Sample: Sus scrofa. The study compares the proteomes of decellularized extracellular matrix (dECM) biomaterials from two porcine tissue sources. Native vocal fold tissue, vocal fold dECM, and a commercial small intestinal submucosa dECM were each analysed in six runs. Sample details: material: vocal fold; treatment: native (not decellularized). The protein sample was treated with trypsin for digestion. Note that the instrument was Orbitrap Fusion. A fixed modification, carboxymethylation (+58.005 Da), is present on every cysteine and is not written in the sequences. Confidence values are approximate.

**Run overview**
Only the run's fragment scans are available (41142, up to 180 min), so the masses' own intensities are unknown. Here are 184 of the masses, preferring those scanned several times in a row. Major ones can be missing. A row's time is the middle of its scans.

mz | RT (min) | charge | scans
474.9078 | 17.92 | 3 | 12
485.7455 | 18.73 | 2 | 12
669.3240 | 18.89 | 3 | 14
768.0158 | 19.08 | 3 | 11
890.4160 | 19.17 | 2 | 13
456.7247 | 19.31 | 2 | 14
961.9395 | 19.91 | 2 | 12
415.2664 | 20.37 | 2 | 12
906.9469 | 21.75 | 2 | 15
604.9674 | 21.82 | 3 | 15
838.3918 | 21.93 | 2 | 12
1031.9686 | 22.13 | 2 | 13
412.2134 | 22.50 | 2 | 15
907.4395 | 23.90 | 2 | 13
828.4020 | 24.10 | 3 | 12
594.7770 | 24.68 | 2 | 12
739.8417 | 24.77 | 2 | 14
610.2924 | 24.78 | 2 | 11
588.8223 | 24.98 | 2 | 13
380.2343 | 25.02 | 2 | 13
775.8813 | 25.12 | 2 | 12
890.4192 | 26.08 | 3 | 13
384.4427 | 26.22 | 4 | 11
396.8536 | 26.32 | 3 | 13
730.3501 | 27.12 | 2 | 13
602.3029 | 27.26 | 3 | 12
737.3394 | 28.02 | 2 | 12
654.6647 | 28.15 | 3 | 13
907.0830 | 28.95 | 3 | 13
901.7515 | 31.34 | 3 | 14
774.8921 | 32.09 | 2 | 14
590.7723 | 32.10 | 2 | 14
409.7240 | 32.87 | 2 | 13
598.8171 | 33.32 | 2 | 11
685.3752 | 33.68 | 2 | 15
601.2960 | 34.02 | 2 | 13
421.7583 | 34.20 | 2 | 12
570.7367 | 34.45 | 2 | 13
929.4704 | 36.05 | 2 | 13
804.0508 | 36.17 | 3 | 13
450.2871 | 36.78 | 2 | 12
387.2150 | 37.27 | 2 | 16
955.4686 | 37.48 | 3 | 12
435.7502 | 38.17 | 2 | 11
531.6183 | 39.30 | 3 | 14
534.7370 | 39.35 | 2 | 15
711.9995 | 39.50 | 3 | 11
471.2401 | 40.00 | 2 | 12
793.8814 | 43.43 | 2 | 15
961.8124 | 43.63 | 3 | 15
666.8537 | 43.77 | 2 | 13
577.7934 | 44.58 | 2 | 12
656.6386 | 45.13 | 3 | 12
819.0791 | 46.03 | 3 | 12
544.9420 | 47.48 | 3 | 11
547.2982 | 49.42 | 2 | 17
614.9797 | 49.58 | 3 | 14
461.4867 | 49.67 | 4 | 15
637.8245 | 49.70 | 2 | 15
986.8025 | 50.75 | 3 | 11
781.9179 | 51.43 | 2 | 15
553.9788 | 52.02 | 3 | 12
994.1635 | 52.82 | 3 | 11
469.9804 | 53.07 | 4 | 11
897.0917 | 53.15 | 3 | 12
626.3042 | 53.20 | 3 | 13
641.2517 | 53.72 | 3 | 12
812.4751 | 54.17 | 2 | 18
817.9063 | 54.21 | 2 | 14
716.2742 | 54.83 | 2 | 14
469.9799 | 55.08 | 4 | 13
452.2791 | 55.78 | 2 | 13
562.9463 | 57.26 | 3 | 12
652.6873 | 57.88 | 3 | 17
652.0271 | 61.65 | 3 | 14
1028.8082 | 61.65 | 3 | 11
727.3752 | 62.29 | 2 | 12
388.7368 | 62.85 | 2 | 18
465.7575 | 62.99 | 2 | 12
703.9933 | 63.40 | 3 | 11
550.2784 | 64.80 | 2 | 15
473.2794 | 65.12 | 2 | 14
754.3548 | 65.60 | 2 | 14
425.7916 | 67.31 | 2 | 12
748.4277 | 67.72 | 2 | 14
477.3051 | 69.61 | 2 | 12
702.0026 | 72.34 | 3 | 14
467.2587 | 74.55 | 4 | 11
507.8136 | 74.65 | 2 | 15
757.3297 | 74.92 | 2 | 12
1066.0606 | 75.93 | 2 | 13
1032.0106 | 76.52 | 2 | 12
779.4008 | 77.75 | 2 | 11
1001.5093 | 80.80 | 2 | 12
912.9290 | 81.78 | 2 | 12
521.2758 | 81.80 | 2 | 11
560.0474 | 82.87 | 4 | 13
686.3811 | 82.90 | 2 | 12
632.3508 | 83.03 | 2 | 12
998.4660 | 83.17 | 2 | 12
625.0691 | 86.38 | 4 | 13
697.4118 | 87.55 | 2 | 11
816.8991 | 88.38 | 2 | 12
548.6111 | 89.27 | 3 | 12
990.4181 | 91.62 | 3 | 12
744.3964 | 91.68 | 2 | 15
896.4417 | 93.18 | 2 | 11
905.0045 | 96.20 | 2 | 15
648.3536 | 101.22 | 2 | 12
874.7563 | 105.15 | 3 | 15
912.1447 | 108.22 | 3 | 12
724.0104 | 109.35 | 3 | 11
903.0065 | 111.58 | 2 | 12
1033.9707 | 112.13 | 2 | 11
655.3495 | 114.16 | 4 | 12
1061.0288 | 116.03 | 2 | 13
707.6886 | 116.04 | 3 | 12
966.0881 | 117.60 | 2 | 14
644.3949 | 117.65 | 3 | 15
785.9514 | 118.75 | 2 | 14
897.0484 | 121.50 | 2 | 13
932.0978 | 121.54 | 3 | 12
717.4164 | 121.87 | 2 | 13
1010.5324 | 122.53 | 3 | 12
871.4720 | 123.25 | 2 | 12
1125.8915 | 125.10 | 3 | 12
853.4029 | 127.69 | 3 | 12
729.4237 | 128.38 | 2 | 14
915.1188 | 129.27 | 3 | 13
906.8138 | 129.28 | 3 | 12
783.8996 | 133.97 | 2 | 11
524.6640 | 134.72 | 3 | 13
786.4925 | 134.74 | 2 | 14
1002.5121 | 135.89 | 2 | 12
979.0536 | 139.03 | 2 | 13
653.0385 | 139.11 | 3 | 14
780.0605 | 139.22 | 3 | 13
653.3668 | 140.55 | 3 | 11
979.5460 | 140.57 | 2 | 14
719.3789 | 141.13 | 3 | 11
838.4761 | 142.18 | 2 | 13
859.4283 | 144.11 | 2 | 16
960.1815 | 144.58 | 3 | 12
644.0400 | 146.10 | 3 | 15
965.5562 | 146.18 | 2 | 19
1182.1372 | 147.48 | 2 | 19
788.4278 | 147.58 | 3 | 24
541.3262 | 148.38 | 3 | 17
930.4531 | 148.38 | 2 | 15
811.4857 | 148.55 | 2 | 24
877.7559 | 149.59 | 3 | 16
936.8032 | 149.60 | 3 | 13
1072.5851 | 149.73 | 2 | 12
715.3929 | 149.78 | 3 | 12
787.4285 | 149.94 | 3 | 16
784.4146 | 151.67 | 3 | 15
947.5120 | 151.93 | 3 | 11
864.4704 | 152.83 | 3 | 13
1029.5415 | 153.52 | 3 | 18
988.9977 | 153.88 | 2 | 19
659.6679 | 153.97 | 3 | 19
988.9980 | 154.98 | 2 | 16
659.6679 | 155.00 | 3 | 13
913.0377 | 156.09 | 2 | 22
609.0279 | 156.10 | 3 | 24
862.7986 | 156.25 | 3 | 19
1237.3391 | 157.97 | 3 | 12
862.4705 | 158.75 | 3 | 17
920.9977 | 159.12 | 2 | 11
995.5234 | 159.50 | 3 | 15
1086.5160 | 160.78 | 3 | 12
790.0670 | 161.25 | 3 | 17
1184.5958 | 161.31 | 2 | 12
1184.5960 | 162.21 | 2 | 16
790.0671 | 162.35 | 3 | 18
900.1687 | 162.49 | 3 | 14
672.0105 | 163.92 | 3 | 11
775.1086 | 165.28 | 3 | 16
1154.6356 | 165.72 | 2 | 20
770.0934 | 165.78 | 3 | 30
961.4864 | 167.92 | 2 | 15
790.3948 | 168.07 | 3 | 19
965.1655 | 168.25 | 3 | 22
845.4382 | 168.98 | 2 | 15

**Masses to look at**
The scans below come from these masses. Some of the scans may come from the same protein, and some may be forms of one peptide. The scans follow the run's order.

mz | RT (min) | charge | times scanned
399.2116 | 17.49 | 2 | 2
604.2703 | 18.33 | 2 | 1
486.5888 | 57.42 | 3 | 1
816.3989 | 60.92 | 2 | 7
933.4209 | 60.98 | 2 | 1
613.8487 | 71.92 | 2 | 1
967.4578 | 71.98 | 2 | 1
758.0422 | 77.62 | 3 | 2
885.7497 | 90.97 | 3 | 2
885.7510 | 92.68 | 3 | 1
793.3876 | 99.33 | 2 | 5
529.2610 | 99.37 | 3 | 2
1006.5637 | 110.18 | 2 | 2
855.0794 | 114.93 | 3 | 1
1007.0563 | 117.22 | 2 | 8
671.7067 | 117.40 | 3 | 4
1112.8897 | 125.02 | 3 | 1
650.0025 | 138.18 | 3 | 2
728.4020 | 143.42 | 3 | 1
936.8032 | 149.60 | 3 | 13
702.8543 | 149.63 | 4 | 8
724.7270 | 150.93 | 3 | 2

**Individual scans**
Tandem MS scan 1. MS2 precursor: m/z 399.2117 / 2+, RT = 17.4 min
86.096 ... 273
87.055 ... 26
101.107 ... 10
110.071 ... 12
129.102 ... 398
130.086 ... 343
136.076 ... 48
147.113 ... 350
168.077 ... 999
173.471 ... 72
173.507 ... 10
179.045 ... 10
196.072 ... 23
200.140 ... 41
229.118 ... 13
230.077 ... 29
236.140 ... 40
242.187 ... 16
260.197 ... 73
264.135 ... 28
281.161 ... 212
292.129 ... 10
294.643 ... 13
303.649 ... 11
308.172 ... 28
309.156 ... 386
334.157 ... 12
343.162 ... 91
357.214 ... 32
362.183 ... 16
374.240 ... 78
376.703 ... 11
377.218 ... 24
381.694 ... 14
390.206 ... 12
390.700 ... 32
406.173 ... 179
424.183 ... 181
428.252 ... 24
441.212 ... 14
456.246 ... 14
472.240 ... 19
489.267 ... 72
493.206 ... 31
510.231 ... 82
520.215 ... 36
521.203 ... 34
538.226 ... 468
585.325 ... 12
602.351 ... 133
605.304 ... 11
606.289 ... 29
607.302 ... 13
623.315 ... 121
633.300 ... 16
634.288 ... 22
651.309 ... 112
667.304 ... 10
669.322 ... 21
Match: unidentified

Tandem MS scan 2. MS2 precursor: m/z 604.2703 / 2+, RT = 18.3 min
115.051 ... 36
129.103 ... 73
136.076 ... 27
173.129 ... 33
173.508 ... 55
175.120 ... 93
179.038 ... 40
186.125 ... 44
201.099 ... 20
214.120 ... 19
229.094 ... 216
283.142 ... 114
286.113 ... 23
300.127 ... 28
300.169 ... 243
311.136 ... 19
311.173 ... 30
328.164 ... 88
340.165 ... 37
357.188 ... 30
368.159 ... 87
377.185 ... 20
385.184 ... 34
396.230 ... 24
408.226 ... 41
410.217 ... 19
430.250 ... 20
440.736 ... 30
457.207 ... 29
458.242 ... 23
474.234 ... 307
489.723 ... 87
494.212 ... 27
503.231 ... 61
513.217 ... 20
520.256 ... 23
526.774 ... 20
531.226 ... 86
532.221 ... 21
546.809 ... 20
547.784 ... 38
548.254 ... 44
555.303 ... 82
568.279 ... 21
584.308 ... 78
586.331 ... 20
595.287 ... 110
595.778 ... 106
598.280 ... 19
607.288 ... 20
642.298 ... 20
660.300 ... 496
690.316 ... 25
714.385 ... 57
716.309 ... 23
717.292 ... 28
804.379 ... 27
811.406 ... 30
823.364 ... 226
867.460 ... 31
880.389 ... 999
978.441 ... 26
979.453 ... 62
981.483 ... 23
Match: GGNVGYGEPSDR
P(correct): 0.99
Source protein: Hydroxysteroid dehydrogenase-like protein 2 (A0A8D0ZBJ9)
Ions assigned:
m/z 115.05: b2
m/z 136.08: Imm-Y
m/z 175.12: y1
m/z 186.13: internal NV-CO
m/z 201.10: a3
m/z 214.12: internal NV
m/z 229.09: b3
m/z 300.17: a4
m/z 311.14: b4-NH3
m/z 328.16: b4
m/z 357.19: a5
m/z 368.16: b5-NH3
m/z 377.19: y3
m/z 385.18: b5
m/z 457.21: y4-NH3
m/z 474.23: y4
m/z 520.26: a6
m/z 531.23: b6-NH3
m/z 548.25: b6
m/z 660.30: y6
m/z 716.31: b8-H2O
m/z 717.29: b8-NH3
m/z 823.36: y7
m/z 880.39: y8
m/z 979.45: y9

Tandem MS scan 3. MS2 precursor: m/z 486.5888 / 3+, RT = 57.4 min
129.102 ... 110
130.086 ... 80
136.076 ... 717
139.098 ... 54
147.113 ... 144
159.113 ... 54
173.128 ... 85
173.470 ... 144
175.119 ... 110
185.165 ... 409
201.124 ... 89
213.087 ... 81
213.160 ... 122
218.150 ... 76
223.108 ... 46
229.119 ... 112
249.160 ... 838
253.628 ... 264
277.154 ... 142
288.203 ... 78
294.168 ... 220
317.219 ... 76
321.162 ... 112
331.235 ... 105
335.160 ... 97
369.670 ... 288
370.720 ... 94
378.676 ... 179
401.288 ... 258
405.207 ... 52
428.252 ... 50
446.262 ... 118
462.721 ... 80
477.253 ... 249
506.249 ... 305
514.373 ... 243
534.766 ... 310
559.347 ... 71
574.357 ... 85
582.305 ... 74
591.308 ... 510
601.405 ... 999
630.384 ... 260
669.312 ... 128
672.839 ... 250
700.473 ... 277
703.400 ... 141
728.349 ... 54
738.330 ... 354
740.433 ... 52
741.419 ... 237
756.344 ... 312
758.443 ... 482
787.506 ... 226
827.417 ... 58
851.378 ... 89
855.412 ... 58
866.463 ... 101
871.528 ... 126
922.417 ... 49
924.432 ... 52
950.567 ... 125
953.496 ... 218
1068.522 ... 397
Match: LYIDSYEKDLAK
P(correct): 0.99
Source protein: Phosphoglucomutase-1 (A0A480K2R3)
Ions assigned:
m/z 129.10: y1-H2O
m/z 130.09: y1-NH3
m/z 136.08: Imm-Y
m/z 147.11: y1
m/z 201.12: y2-NH3
m/z 218.15: y2
m/z 249.16: a2
m/z 277.15: b2
m/z 331.24: y3
m/z 428.25: y4-H2O
m/z 446.26: y4
m/z 477.25: y8++
m/z 534.77: y9++
m/z 574.36: y5
m/z 582.31: y10-H2O++
m/z 591.31: y10++
m/z 672.84: y11++
m/z 703.40: y6
m/z 866.46: y7
m/z 953.50: y8
m/z 1068.52: y9
Probably co-isolated: RHPDYSVSLLLR/3 at m/z 485.94, with y1 175.12, y2 288.20, b2 294.17, y3 401.29, b4 506.25, y4 514.37, y5 601.41, b5 669.31, y6 700.47, b6 756.34, y7 787.51, b7 855.41, y8 950.57

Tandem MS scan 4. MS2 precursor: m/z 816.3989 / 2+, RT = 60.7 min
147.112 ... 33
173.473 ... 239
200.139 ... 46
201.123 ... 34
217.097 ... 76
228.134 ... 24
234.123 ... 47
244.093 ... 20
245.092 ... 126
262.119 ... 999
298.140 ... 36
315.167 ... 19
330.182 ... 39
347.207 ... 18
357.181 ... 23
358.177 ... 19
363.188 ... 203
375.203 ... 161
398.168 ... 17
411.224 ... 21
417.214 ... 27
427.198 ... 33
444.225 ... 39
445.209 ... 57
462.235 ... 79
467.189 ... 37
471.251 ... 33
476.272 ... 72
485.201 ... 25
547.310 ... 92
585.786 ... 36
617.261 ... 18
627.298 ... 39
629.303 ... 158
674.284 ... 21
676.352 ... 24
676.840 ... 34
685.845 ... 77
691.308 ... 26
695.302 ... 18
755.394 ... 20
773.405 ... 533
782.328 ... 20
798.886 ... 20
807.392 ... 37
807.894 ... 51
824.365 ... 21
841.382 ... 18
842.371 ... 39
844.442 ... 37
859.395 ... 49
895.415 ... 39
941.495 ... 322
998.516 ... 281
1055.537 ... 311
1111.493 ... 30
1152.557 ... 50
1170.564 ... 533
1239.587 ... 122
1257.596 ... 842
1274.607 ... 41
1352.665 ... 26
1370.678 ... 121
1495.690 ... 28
Match: no reliable match

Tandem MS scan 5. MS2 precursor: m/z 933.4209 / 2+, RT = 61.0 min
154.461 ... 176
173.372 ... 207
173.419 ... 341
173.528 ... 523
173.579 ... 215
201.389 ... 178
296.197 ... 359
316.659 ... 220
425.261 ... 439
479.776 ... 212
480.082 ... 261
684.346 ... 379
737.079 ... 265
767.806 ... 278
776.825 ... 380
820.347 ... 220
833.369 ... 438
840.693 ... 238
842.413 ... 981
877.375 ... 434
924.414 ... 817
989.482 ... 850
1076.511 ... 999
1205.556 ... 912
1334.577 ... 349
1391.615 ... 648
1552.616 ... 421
Match: LSLCGEESFGTGSDHIR
P(correct): 0.99
Source protein: Phosphoglucomutase-1 (A0A480K2R3)
Ions assigned:
m/z 296.20: b3-H2O
m/z 425.26: y3
m/z 684.35: y6
m/z 767.81: y14-H2O++
m/z 776.83: y14++
m/z 833.37: y15++
m/z 842.41: y8
m/z 877.38: b8
m/z 924.41: p-H2O++
m/z 989.48: y9
m/z 1076.51: y10
m/z 1205.56: y11
m/z 1334.58: y12
m/z 1391.62: y13
m/z 1552.62: y14

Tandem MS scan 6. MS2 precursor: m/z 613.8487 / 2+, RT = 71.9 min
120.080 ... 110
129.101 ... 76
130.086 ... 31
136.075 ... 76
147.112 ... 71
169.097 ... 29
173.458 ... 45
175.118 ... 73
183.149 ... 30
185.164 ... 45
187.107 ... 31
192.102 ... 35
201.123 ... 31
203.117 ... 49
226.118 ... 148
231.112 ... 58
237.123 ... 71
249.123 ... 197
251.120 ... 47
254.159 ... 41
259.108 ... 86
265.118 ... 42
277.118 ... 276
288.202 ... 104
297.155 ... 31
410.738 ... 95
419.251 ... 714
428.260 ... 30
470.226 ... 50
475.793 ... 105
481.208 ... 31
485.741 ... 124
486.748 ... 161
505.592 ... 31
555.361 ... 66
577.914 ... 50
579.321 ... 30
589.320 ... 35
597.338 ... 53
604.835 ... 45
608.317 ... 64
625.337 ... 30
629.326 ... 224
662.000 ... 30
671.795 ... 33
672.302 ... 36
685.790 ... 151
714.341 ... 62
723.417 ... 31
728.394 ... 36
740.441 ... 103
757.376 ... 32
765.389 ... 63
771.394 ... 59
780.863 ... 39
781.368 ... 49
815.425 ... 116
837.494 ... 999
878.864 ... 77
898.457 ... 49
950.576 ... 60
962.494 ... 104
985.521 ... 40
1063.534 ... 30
Match: EFLPQGPVAIR
P(correct): 0.99
Source protein: AU RNA binding methylglutaconyl-CoA hydratase (AUH, A0A8D0YVQ4)
Ions assigned:
m/z 120.08: Imm-F
m/z 175.12: y1
m/z 226.12: internal PQ
m/z 249.12: a2
m/z 259.11: b2-H2O
m/z 277.12: b2
m/z 288.20: y2
m/z 410.74: y8-NH3++
m/z 419.25: y8++
m/z 475.79: y9++
m/z 555.36: y5
m/z 723.42: y7-NH3
m/z 740.44: y7
m/z 837.49: y8
m/z 950.58: y9

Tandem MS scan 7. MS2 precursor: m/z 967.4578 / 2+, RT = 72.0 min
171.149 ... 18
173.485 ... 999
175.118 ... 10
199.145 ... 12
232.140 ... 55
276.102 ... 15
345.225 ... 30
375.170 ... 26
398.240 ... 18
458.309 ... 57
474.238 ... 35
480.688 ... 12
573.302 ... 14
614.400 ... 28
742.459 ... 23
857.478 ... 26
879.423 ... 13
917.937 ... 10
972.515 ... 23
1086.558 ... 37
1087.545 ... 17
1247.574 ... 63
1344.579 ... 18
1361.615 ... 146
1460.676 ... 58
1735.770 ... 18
Match: VVSGMVNCNDDQGVLLGR
P(correct): 0.99
Source protein: Protein-glutamine gamma-glutamyltransferase 2 (TGM2, A0A8D1U9A1)
Ions assigned:
m/z 171.15: a2
m/z 175.12: y1
m/z 199.15: b2
m/z 232.14: y2
m/z 276.10: internal SGM
m/z 345.23: y3
m/z 375.17: internal VSGM
m/z 398.24: internal QGVL
m/z 458.31: y4
m/z 474.24: b5
m/z 573.30: b6
m/z 614.40: y6
m/z 742.46: y7
m/z 857.48: y8
m/z 917.94: y17++
m/z 972.52: y9
m/z 1086.56: y10
m/z 1247.57: y11
m/z 1344.58: y12-NH3
m/z 1361.62: y12
m/z 1460.68: y13
m/z 1735.77: y16

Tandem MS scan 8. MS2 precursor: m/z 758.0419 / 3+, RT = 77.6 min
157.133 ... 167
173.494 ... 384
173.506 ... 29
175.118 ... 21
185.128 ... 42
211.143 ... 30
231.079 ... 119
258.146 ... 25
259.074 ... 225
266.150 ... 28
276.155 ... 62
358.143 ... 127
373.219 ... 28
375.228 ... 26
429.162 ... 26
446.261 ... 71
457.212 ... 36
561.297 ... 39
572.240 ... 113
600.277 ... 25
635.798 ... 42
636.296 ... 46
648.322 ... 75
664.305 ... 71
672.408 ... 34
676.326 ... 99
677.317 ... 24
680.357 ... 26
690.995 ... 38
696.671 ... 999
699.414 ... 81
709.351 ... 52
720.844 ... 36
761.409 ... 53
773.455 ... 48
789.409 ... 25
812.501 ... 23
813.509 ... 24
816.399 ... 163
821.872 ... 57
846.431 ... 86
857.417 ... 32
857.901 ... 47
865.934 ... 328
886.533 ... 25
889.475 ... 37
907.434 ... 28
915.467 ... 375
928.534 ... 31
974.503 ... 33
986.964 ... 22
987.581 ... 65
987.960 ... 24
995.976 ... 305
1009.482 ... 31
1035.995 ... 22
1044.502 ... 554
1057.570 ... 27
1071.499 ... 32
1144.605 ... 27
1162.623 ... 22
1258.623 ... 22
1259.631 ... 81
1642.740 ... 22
Match: ALPCVVDVRDEQQISDAVEK
P(correct): 0.99
Source protein: Hydroxysteroid dehydrogenase-like protein 2 (A0A8D0ZBJ9)
Ions assigned:
m/z 157.13: a2
m/z 185.13: b2
m/z 211.14: internal LP
m/z 231.08: internal PC-CO
m/z 258.15: y2-H2O
m/z 259.07: internal PC
m/z 276.16: y2
m/z 358.14: internal PCV
m/z 375.23: y3
m/z 446.26: y4
m/z 457.21: internal PCVV
m/z 572.24: internal PCVVD
m/z 648.32: y6
m/z 696.67: y18+++
m/z 709.35: y12++
m/z 761.41: y7
m/z 816.40: y14++
m/z 857.42: y15-NH3++
m/z 865.93: y15++
m/z 889.48: y8
m/z 915.47: y16++
m/z 986.96: y17-H2O++
m/z 995.98: y17++
m/z 1036.00: y18-NH3++
m/z 1044.50: y18++

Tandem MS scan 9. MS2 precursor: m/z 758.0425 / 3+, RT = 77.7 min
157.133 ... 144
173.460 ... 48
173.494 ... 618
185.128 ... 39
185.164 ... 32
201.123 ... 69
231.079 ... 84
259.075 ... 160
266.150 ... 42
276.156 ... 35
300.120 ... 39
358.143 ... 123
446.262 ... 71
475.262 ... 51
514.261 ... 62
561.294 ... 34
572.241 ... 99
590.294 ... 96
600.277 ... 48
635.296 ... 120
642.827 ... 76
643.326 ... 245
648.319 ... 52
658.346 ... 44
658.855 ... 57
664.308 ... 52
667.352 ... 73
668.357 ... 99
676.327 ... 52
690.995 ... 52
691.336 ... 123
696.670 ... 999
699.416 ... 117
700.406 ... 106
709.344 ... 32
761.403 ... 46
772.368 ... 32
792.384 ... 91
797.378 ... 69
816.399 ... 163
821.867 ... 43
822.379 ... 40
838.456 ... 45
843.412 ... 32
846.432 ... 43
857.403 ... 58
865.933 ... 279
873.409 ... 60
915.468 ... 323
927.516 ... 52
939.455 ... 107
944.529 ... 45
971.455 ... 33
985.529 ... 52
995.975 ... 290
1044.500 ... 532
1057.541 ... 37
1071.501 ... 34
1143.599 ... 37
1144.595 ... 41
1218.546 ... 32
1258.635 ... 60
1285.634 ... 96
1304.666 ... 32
The same precursor as scan 8 and at about the same time. Recurring here: scan 8's y7, y12++, y14++, y15++, y16++, y17++, y18++ and y18+++.
Match: ALPCVVDVRDEQQISDAVEK
P(correct): 0.99
Source protein: Hydroxysteroid dehydrogenase-like protein 2 (A0A8D0ZBJ9)
Ions assigned:
m/z 157.13: a2
m/z 185.13: b2
m/z 276.16: y2
m/z 358.14: internal PCV
m/z 446.26: y4
m/z 561.29: y5
m/z 572.24: internal PCVVD
m/z 648.32: y6
m/z 696.67: y18+++
m/z 709.34: y12++
m/z 761.40: y7
m/z 816.40: y14++
m/z 865.93: y15++
m/z 915.47: y16++
m/z 995.98: y17++
m/z 1044.50: y18++

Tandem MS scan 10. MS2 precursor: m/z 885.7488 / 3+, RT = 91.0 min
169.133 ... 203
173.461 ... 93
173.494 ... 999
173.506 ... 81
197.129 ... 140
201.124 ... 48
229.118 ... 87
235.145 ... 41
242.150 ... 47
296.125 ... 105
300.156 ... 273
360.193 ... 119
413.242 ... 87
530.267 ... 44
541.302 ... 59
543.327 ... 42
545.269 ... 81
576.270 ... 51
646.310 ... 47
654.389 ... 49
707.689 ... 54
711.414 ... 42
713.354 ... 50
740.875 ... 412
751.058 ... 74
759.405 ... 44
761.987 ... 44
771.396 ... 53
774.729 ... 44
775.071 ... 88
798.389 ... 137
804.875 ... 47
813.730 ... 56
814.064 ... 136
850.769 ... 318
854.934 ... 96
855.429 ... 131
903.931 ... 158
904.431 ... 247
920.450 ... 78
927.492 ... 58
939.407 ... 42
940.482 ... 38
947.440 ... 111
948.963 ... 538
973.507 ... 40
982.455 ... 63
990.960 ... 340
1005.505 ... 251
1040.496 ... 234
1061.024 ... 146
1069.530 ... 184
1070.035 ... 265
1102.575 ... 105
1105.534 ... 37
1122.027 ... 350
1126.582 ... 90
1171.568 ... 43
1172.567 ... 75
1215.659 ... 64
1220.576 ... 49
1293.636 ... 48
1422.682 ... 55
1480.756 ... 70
Match: DTPVYVSSPTWENHN(deam)GVFTTAGFK
P(correct): 0.70
Alternative assignments: DTPVYVSSPTWEN(deam)HNGVFTTAGFK, 0.20
Localization is not certain.
Source protein: Aspartate aminotransferase, cytoplasmic (GOT1, P00503)
Ions assigned, assuming the first:
m/z 296.13: b3-H2O
m/z 360.19: internal PVY
m/z 576.27: b5
m/z 771.40: y7
m/z 804.88: y14++
m/z 813.73: y22+++
m/z 814.06: y22+++ iso1
m/z 903.93: y16++
m/z 904.43: y16++ iso1
m/z 927.49: y9
m/z 947.44: y17++
m/z 982.46: y18-NH3++
m/z 990.96: y18++
m/z 1040.50: y19++
m/z 1122.03: y20++
m/z 1171.57: y21++
m/z 1293.64: y12
m/z 1422.68: y13

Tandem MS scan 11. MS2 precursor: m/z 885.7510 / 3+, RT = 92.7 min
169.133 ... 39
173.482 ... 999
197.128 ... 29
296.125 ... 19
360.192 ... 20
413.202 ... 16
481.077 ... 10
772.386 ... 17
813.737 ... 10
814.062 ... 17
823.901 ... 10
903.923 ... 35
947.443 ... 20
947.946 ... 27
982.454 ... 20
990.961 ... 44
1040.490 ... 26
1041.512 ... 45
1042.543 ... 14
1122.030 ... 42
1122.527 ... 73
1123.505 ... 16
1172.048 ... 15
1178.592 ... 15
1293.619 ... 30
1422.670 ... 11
Match: DTPVYVSSPTWEN(deam)HNGVFTTAGFK
P(correct): 0.55
Alternative assignments: DTPVYVSSPTWENHN(deam)GVFTTAGFK, 0.15
Localization is not certain.
Source protein: Aspartate aminotransferase, cytoplasmic (GOT1, P00503), if the peptide is right
Ions assigned, assuming the first:
m/z 296.13: b3-H2O
m/z 413.20: b4
m/z 903.92: y16++
m/z 947.44: y17++
m/z 947.95: y17++ iso1
m/z 990.96: y18++
m/z 1040.49: y19++
m/z 1122.03: y20++
m/z 1122.53: y20++ iso1
m/z 1178.59: y11
m/z 1293.62: y12
m/z 1422.67: y13

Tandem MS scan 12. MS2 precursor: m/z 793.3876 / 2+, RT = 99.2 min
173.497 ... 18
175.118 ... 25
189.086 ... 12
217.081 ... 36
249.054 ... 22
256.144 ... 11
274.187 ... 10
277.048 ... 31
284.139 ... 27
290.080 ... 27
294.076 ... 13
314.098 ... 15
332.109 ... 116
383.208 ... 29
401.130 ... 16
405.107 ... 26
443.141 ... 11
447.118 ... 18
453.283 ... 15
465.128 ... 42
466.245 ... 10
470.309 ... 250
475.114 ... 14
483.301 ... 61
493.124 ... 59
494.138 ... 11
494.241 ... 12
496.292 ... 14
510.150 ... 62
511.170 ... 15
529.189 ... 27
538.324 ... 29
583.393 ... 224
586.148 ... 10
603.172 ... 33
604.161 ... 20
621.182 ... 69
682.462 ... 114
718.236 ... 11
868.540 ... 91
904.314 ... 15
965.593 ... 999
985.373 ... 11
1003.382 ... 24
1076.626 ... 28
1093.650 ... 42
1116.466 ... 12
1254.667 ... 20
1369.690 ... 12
Match: TDDCQPWVLPVVR
P(correct): 0.99
Source protein: Aspartate aminotransferase, cytoplasmic (GOT1, P00503)
Ions assigned:
m/z 175.12: y1
m/z 189.09: a2
m/z 217.08: b2
m/z 249.05: internal DC-CO
m/z 256.14: internal PW-CO
m/z 274.19: y2
m/z 277.05: internal DC
m/z 284.14: internal PW
m/z 290.08: internal CQ
m/z 314.10: b3-H2O
m/z 332.11: b3
m/z 383.21: internal PWV
m/z 405.11: internal DCQ
m/z 453.28: y4-NH3
m/z 465.13: a4
m/z 470.31: y4
m/z 475.11: b4-H2O
m/z 483.30: y8++
m/z 493.12: b4
m/z 496.29: internal PWVL
m/z 583.39: y5
m/z 603.17: b5-H2O
m/z 604.16: b5-NH3
m/z 621.18: b5
m/z 682.46: y6
m/z 718.24: b6
m/z 868.54: y7
m/z 904.31: b7
m/z 965.59: y8
m/z 985.37: b8-H2O
m/z 1003.38: b8
m/z 1076.63: y9-NH3
m/z 1093.65: y9
m/z 1116.47: b9
m/z 1254.67: y10
m/z 1369.69: y11

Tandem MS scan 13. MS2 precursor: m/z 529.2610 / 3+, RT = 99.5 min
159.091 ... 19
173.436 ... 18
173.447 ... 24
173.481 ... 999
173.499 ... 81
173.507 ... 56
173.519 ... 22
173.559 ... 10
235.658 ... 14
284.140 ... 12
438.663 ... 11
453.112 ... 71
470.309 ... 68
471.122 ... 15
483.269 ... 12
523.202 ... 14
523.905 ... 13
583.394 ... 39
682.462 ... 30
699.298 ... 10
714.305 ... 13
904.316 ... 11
The same neutral mass as scan 12, in a different charge state and at about the same time. The peaks in common include scan 12's b7, y4, y5 and y6.
Match: TDDCQPWVLPVVR
P(correct): 0.90
Source protein: Aspartate aminotransferase, cytoplasmic (GOT1, P00503)
Ions assigned:
m/z 159.09: Imm-W
m/z 235.66: y4++
m/z 470.31: y4
m/z 583.39: y5
m/z 682.46: y6
m/z 904.32: b7

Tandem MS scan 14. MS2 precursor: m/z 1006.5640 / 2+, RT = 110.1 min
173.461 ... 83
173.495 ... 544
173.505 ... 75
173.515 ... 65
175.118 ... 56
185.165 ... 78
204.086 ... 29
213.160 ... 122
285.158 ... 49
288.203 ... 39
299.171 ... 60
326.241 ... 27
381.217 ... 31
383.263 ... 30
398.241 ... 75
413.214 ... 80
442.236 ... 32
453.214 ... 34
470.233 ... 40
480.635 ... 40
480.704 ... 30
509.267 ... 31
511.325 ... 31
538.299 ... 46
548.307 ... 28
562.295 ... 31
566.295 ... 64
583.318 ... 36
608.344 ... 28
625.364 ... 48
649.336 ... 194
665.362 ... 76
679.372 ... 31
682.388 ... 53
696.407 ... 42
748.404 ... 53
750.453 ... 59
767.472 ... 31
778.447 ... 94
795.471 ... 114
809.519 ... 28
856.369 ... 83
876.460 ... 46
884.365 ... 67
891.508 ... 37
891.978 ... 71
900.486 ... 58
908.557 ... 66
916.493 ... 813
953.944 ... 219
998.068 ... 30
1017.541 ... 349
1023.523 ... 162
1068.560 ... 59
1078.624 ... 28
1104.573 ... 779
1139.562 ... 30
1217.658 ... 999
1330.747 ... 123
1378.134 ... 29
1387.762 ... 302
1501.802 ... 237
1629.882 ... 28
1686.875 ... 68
Match: LVIGQNGILSTPAVSCIIR
P(correct): 0.99
Source protein: Phosphoglucomutase-1 (A0A480K2R3)
Ions assigned:
m/z 175.12: y1
m/z 185.17: a2
m/z 213.16: b2
m/z 285.16: internal NGI
m/z 288.20: y2
m/z 299.17: internal IGQ
m/z 326.24: b3
m/z 383.26: b4
m/z 398.24: internal VIGQ
m/z 413.21: internal IGQN
m/z 509.27: y9++
m/z 511.33: b5
m/z 562.30: y4
m/z 608.34: b6-NH3
m/z 625.36: b6
m/z 649.34: y5
m/z 665.36: b7-NH3
m/z 682.39: b7
m/z 748.40: y6
m/z 767.47: a8
m/z 778.45: b8-NH3
m/z 795.47: b8
m/z 891.98: y17-NH3++
m/z 900.49: y17++
m/z 908.56: b9
m/z 916.49: y8
m/z 1017.54: y9
m/z 1078.62: b11-H2O
m/z 1104.57: y10
m/z 1217.66: y11
m/z 1330.75: y12
m/z 1387.76: y13
m/z 1501.80: y14
m/z 1629.88: y15
m/z 1686.88: y16

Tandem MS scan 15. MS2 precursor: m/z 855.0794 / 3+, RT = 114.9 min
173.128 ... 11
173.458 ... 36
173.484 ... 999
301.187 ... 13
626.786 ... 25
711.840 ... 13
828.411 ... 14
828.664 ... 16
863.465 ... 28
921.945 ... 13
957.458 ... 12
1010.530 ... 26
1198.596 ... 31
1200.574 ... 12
Match: TPGTWN(deam)HITDQIGMFSFTGLNPK
P(correct): 0.75
Source protein: Aspartate aminotransferase, cytoplasmic (GOT1, P00503), if the peptide is right
Ions assigned:
m/z 626.79: b11++
m/z 711.84: b13++
m/z 828.41: y15++
m/z 863.47: y8
m/z 1010.53: y9
m/z 1198.60: y11

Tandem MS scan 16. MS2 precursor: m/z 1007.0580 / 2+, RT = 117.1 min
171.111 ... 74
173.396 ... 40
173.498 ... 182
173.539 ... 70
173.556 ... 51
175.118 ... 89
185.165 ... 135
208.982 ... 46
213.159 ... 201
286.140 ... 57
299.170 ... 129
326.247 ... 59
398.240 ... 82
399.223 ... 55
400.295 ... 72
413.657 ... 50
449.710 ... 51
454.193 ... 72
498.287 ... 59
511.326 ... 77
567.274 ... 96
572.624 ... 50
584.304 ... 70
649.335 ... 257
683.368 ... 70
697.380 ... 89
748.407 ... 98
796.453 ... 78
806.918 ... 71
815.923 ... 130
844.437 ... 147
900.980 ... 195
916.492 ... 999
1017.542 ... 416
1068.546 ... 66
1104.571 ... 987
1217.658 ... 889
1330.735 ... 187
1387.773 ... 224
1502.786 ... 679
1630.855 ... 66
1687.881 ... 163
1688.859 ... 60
Relative to scan 14, the neutral mass is about 0.99 Da heavier. Shared peaks include that scan's y5, y6, y8, y9, y10, y11, y12 and y13. Moved by the same mass: scan 14's b7 to 683.37, b8 to 796.45, y14 to 1502.79, y15 to 1630.86, y16 to 1687.88.
Match: LVIGQN(deam)GILSTPAVSCIIR
P(correct): 0.99
Source protein: Phosphoglucomutase-1 (A0A480K2R3)
Ions assigned:
m/z 171.11: internal IG
m/z 175.12: y1
m/z 185.17: a2
m/z 213.16: b2
m/z 286.14: internal N(deam)GI
m/z 299.17: internal IGQ
m/z 326.25: b3
m/z 398.24: internal VIGQ
m/z 399.22: internal N(deam)GIL
m/z 511.33: b5
m/z 649.34: y5
m/z 683.37: b7
m/z 748.41: y6
m/z 796.45: b8
m/z 806.92: y15-H2O++
m/z 815.92: y15++
m/z 844.44: y16++
m/z 900.98: y17++
m/z 916.49: y8
m/z 1017.54: y9
m/z 1104.57: y10
m/z 1217.66: y11
m/z 1330.74: y12
m/z 1387.77: y13
m/z 1502.79: y14
m/z 1630.86: y15
m/z 1687.88: y16

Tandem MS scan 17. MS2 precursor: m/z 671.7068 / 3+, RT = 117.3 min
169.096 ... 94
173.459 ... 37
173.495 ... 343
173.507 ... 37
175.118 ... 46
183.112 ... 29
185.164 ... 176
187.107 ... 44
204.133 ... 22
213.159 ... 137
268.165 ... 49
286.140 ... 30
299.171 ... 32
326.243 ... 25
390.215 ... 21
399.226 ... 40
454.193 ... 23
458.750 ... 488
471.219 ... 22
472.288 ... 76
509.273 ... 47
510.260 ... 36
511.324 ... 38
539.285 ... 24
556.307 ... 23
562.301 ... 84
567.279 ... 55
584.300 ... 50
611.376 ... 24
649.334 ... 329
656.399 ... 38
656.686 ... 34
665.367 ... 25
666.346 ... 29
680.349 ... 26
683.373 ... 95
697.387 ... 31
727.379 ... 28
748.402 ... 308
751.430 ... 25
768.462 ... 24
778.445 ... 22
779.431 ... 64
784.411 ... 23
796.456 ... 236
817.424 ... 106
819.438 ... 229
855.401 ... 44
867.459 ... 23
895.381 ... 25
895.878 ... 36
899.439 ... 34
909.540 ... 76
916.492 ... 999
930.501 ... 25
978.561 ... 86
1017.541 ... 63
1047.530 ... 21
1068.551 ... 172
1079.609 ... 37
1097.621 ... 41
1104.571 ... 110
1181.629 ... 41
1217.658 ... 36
Same neutral mass as scan 16, at another charge and at about the same time. Recurring here: that scan's b8, y1, y5, y6, y8, y9, y10 and y11.
Match: LVIGQN(deam)GILSTPAVSCIIR
P(correct): 0.95
Source protein: Phosphoglucomutase-1 (A0A480K2R3)
Ions assigned:
m/z 169.10: internal PA
m/z 175.12: y1
m/z 185.16: a2
m/z 187.11: internal VS
m/z 213.16: b2
m/z 268.17: internal PAV
m/z 286.14: internal N(deam)GI
m/z 299.17: internal IGQ
m/z 326.24: b3
m/z 399.23: internal N(deam)GIL
m/z 458.75: y8++
m/z 509.27: y9++
m/z 511.32: b5
m/z 562.30: y4
m/z 649.33: y5
m/z 665.37: b7-H2O
m/z 666.35: b7-NH3
m/z 683.37: b7
m/z 748.40: y6
m/z 768.46: a8
m/z 778.45: b8-H2O
m/z 779.43: b8-NH3
m/z 796.46: b8
m/z 819.44: y7
m/z 909.54: b9
m/z 916.49: y8
m/z 978.56: b10-H2O
m/z 1017.54: y9
m/z 1079.61: b11-H2O
m/z 1097.62: b11
m/z 1104.57: y10
m/z 1217.66: y11

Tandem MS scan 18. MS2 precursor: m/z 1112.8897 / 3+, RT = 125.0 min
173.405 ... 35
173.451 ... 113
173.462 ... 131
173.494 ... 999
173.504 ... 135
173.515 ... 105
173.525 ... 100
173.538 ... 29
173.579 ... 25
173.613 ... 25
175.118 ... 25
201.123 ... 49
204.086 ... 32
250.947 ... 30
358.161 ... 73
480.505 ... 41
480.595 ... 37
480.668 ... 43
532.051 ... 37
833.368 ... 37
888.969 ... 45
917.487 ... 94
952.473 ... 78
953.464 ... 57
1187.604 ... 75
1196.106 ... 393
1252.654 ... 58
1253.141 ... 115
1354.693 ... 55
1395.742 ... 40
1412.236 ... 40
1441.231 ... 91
Match: DIEVGDGFLPVCSLGPGQVGHLNLGQDVSSLR
P(correct): 0.90
Source protein: Ryanodine receptor 1 (RYR1, P16960)
Ions assigned:
m/z 175.12: y1
m/z 201.12: a2
m/z 358.16: b3
m/z 833.37: b8
m/z 888.97: y17++
m/z 917.49: y18++
m/z 1187.60: y23-NH3++
m/z 1196.11: y23++
m/z 1252.65: y24++
m/z 1354.69: y26++
m/z 1395.74: y13
m/z 1412.24: y27++

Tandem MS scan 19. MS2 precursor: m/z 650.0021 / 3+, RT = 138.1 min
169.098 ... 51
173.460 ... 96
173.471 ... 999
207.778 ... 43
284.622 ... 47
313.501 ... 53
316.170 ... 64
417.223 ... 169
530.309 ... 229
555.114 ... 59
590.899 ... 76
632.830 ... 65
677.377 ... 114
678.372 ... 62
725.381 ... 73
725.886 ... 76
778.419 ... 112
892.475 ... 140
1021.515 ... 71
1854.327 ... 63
Match: DGVGGLPAFLENTFIGNAR
P(correct): 0.90
Source protein: U8 snoRNA-decapping enzyme (A0A480UGB7)
Ions assigned:
m/z 417.22: y4
m/z 530.31: y5
m/z 632.83: y11-NH3++
m/z 677.38: y6
m/z 725.38: y13++
m/z 725.89: y13++ iso1
m/z 778.42: y7
m/z 892.48: y8
m/z 1021.52: y9

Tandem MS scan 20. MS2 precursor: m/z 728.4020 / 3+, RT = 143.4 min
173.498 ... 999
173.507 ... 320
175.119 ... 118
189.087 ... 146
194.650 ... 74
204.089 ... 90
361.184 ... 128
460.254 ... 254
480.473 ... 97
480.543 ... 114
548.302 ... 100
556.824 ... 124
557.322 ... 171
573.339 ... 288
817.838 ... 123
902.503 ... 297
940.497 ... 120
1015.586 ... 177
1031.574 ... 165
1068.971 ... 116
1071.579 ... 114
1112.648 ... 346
Match: GEGTGVLGSLSLPLSELLVADR
P(correct): 0.90
Source protein: Extended synaptotagmin-1 (ESYT1, A0A8D0X5S8)
Ions assigned:
m/z 175.12: y1
m/z 361.18: y3
m/z 460.25: y4
m/z 556.82: y10++
m/z 557.32: y10++ iso1
m/z 573.34: y5
m/z 902.50: y8
m/z 1015.59: y9
m/z 1071.58: b12
m/z 1112.65: y10

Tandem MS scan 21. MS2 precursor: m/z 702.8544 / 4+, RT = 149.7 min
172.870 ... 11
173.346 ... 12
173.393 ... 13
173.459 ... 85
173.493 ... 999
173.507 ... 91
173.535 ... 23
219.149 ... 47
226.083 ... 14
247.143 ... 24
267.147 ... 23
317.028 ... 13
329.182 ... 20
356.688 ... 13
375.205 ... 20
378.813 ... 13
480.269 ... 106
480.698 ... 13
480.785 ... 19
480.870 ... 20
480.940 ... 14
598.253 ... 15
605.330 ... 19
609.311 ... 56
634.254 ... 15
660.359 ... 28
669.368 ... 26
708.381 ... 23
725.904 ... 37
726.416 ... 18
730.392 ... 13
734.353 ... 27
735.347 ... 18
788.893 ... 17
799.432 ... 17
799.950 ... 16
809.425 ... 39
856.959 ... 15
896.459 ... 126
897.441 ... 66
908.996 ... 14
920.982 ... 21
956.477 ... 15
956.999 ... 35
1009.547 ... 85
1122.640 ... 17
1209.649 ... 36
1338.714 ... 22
Match: VFQSSANYAENFIQSIISTVEPAHR
P(correct): 0.99
Source protein: Phosphoglucomutase-1 (A0A480K2R3)
Ions assigned:
m/z 219.15: a2
m/z 247.14: b2
m/z 329.18: internal IQS
m/z 375.21: b3
m/z 480.27: y4
m/z 605.33: y11++
m/z 609.31: y5
m/z 660.36: y12-H2O++
m/z 669.37: y12++
m/z 708.38: y6
m/z 725.90: y13++
m/z 734.35: b7
m/z 799.43: y14++
m/z 809.43: y7
m/z 896.46: y8
m/z 920.98: y16++
m/z 1009.55: y9
m/z 1122.64: y10
m/z 1209.65: y11

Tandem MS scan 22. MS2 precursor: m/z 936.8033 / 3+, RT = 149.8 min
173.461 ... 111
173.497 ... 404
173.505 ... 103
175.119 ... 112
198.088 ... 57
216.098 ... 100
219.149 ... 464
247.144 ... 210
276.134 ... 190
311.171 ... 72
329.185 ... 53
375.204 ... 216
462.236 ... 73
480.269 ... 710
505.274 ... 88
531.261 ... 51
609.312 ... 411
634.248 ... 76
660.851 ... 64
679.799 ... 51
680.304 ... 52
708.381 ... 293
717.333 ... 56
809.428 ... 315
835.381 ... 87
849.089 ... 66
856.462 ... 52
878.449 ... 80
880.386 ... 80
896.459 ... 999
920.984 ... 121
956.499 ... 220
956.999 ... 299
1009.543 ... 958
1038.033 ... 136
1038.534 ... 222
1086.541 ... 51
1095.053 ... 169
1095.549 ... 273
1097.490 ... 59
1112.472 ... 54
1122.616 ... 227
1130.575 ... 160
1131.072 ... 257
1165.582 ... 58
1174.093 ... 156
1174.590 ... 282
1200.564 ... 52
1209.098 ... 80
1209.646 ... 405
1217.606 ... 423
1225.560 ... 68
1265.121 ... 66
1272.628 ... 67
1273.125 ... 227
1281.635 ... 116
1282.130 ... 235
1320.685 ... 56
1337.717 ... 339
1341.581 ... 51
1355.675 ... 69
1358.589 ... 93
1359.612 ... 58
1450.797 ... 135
The same neutral mass as scan 21, in a different charge state and at about the same time. Recurring here: that scan's y4, y5, y6, y7, y8, y9, y10 and y16++.
Match: VFQSSANYAENFIQSIISTVEPAHR
P(correct): 0.99
Source protein: Phosphoglucomutase-1 (A0A480K2R3)
Ions assigned:
m/z 175.12: y1
m/z 198.09: internal QS-H2O
m/z 216.10: internal QS
m/z 219.15: a2
m/z 247.14: b2
m/z 276.13: internal FQ
m/z 311.17: internal IQS-H2O
m/z 329.19: internal IQS
m/z 375.20: b3
m/z 462.24: b4
m/z 480.27: y4
m/z 505.27: y9++
m/z 531.26: b5-H2O
m/z 609.31: y5
m/z 660.85: y12-NH3++
m/z 708.38: y6
m/z 809.43: y7
m/z 856.46: y15++
m/z 878.45: y8-H2O
m/z 880.39: b8-NH3
m/z 896.46: y8
m/z 920.98: y16++
m/z 956.50: y17++
m/z 957.00: y17++ iso1
m/z 1009.54: y9
m/z 1038.03: y18++
m/z 1038.53: y18++ iso1
m/z 1086.54: y19-NH3++
m/z 1095.05: y19++
m/z 1095.55: y19++ iso1
m/z 1097.49: b10
m/z 1122.62: y10
m/z 1130.58: y20++
m/z 1131.07: y20++ iso1
m/z 1165.58: y21-NH3++
m/z 1174.09: y21++
m/z 1174.59: y21++ iso1
m/z 1209.10: y22-NH3++
m/z 1217.61: y22++
m/z 1272.63: y23-H2O++
m/z 1273.13: y23-NH3++
m/z 1281.64: y23++
m/z 1282.13: y23++ iso1
m/z 1320.69: y12-NH3
m/z 1337.72: y12
m/z 1341.58: b12-NH3
m/z 1358.59: b12
m/z 1450.80: y13

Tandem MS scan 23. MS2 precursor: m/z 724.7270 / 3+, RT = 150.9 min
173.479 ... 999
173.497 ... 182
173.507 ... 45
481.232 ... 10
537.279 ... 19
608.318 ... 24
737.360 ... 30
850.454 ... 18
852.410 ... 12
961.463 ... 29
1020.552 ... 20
Match: EQLLEALQNLGLLEAGSFAR
P(correct): 0.90
Source protein: U8 snoRNA-decapping enzyme (A0A480UGB7)
Ions assigned:
m/z 537.28: y5
m/z 608.32: y6
m/z 737.36: y7
m/z 1020.55: y10

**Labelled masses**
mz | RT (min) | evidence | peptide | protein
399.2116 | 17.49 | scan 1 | unknown | -
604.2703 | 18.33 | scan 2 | GGNVGYGEPSDR | Hydroxysteroid dehydrogenase-like protein 2 (A0A8D0ZBJ9)
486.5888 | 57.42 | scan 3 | LYIDSYEKDLAK | Phosphoglucomutase-1 (A0A480K2R3)
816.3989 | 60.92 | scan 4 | unknown | -
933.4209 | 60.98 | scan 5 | LSLCGEESFGTGSDHIR | Phosphoglucomutase-1 (A0A480K2R3)
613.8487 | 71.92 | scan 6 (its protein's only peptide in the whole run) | EFLPQGPVAIR | AUH (rests on one peptide)
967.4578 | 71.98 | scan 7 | VVSGMVNCNDDQGVLLGR | TGM2
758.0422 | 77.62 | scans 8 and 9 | ALPCVVDVRDEQQISDAVEK | Hydroxysteroid dehydrogenase-like protein 2 (A0A8D0ZBJ9)
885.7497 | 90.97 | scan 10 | DTPVYVSSPTWENHN(deam)GVFTTAGFK (site uncertain) | GOT1
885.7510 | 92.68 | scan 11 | DTPVYVSSPTWEN(deam)HNGVFTTAGFK (uncertain) | GOT1, if the peptide is right
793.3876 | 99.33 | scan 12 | TDDCQPWVLPVVR | GOT1
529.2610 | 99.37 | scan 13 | TDDCQPWVLPVVR | GOT1
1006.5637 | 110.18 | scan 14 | LVIGQNGILSTPAVSCIIR | Phosphoglucomutase-1 (A0A480K2R3)
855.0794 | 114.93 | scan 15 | TPGTWN(deam)HITDQIGMFSFTGLNPK (uncertain) | GOT1, if the peptide is right
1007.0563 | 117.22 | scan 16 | LVIGQN(deam)GILSTPAVSCIIR | Phosphoglucomutase-1 (A0A480K2R3)
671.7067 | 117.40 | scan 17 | LVIGQN(deam)GILSTPAVSCIIR | Phosphoglucomutase-1 (A0A480K2R3)
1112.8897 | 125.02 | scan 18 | DIEVGDGFLPVCSLGPGQVGHLNLGQDVSSLR | RYR1
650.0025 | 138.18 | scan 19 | DGVGGLPAFLENTFIGNAR | U8 snoRNA-decapping enzyme (A0A480UGB7)
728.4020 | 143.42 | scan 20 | GEGTGVLGSLSLPLSELLVADR | ESYT1
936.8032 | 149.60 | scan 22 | VFQSSANYAENFIQSIISTVEPAHR | Phosphoglucomutase-1 (A0A480K2R3)
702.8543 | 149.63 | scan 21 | VFQSSANYAENFIQSIISTVEPAHR | Phosphoglucomutase-1 (A0A480K2R3)
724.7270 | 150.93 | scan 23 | EQLLEALQNLGLLEAGSFAR | U8 snoRNA-decapping enzyme (A0A480UGB7)

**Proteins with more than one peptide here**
- Scans 2, 8 and 9: 2 peptides of Hydroxysteroid dehydrogenase-like protein 2 (A0A8D0ZBJ9). These scans cover residues 95-114 and 380-391 of its 445 residues.
- Scans 3, 5, 14, 16, 17, 21 and 22: 4 peptides of Phosphoglucomutase-1 (A0A480K2R3). These scans cover residues 56-80, 114-132, 399-415 and 544-555 of its 590 residues.
- Scans 10, 12 and 13: 2 peptides of Aspartate aminotransferase, cytoplasmic (GOT1, P00503). These scans cover residues 43-55 and 131-154 of its 413 residues. Scans 11 and 15 may belong here too.
- Scans 19 and 23: 2 peptides of U8 snoRNA-decapping enzyme (A0A480UGB7). These scans cover residues 150-188 of its 196 residues.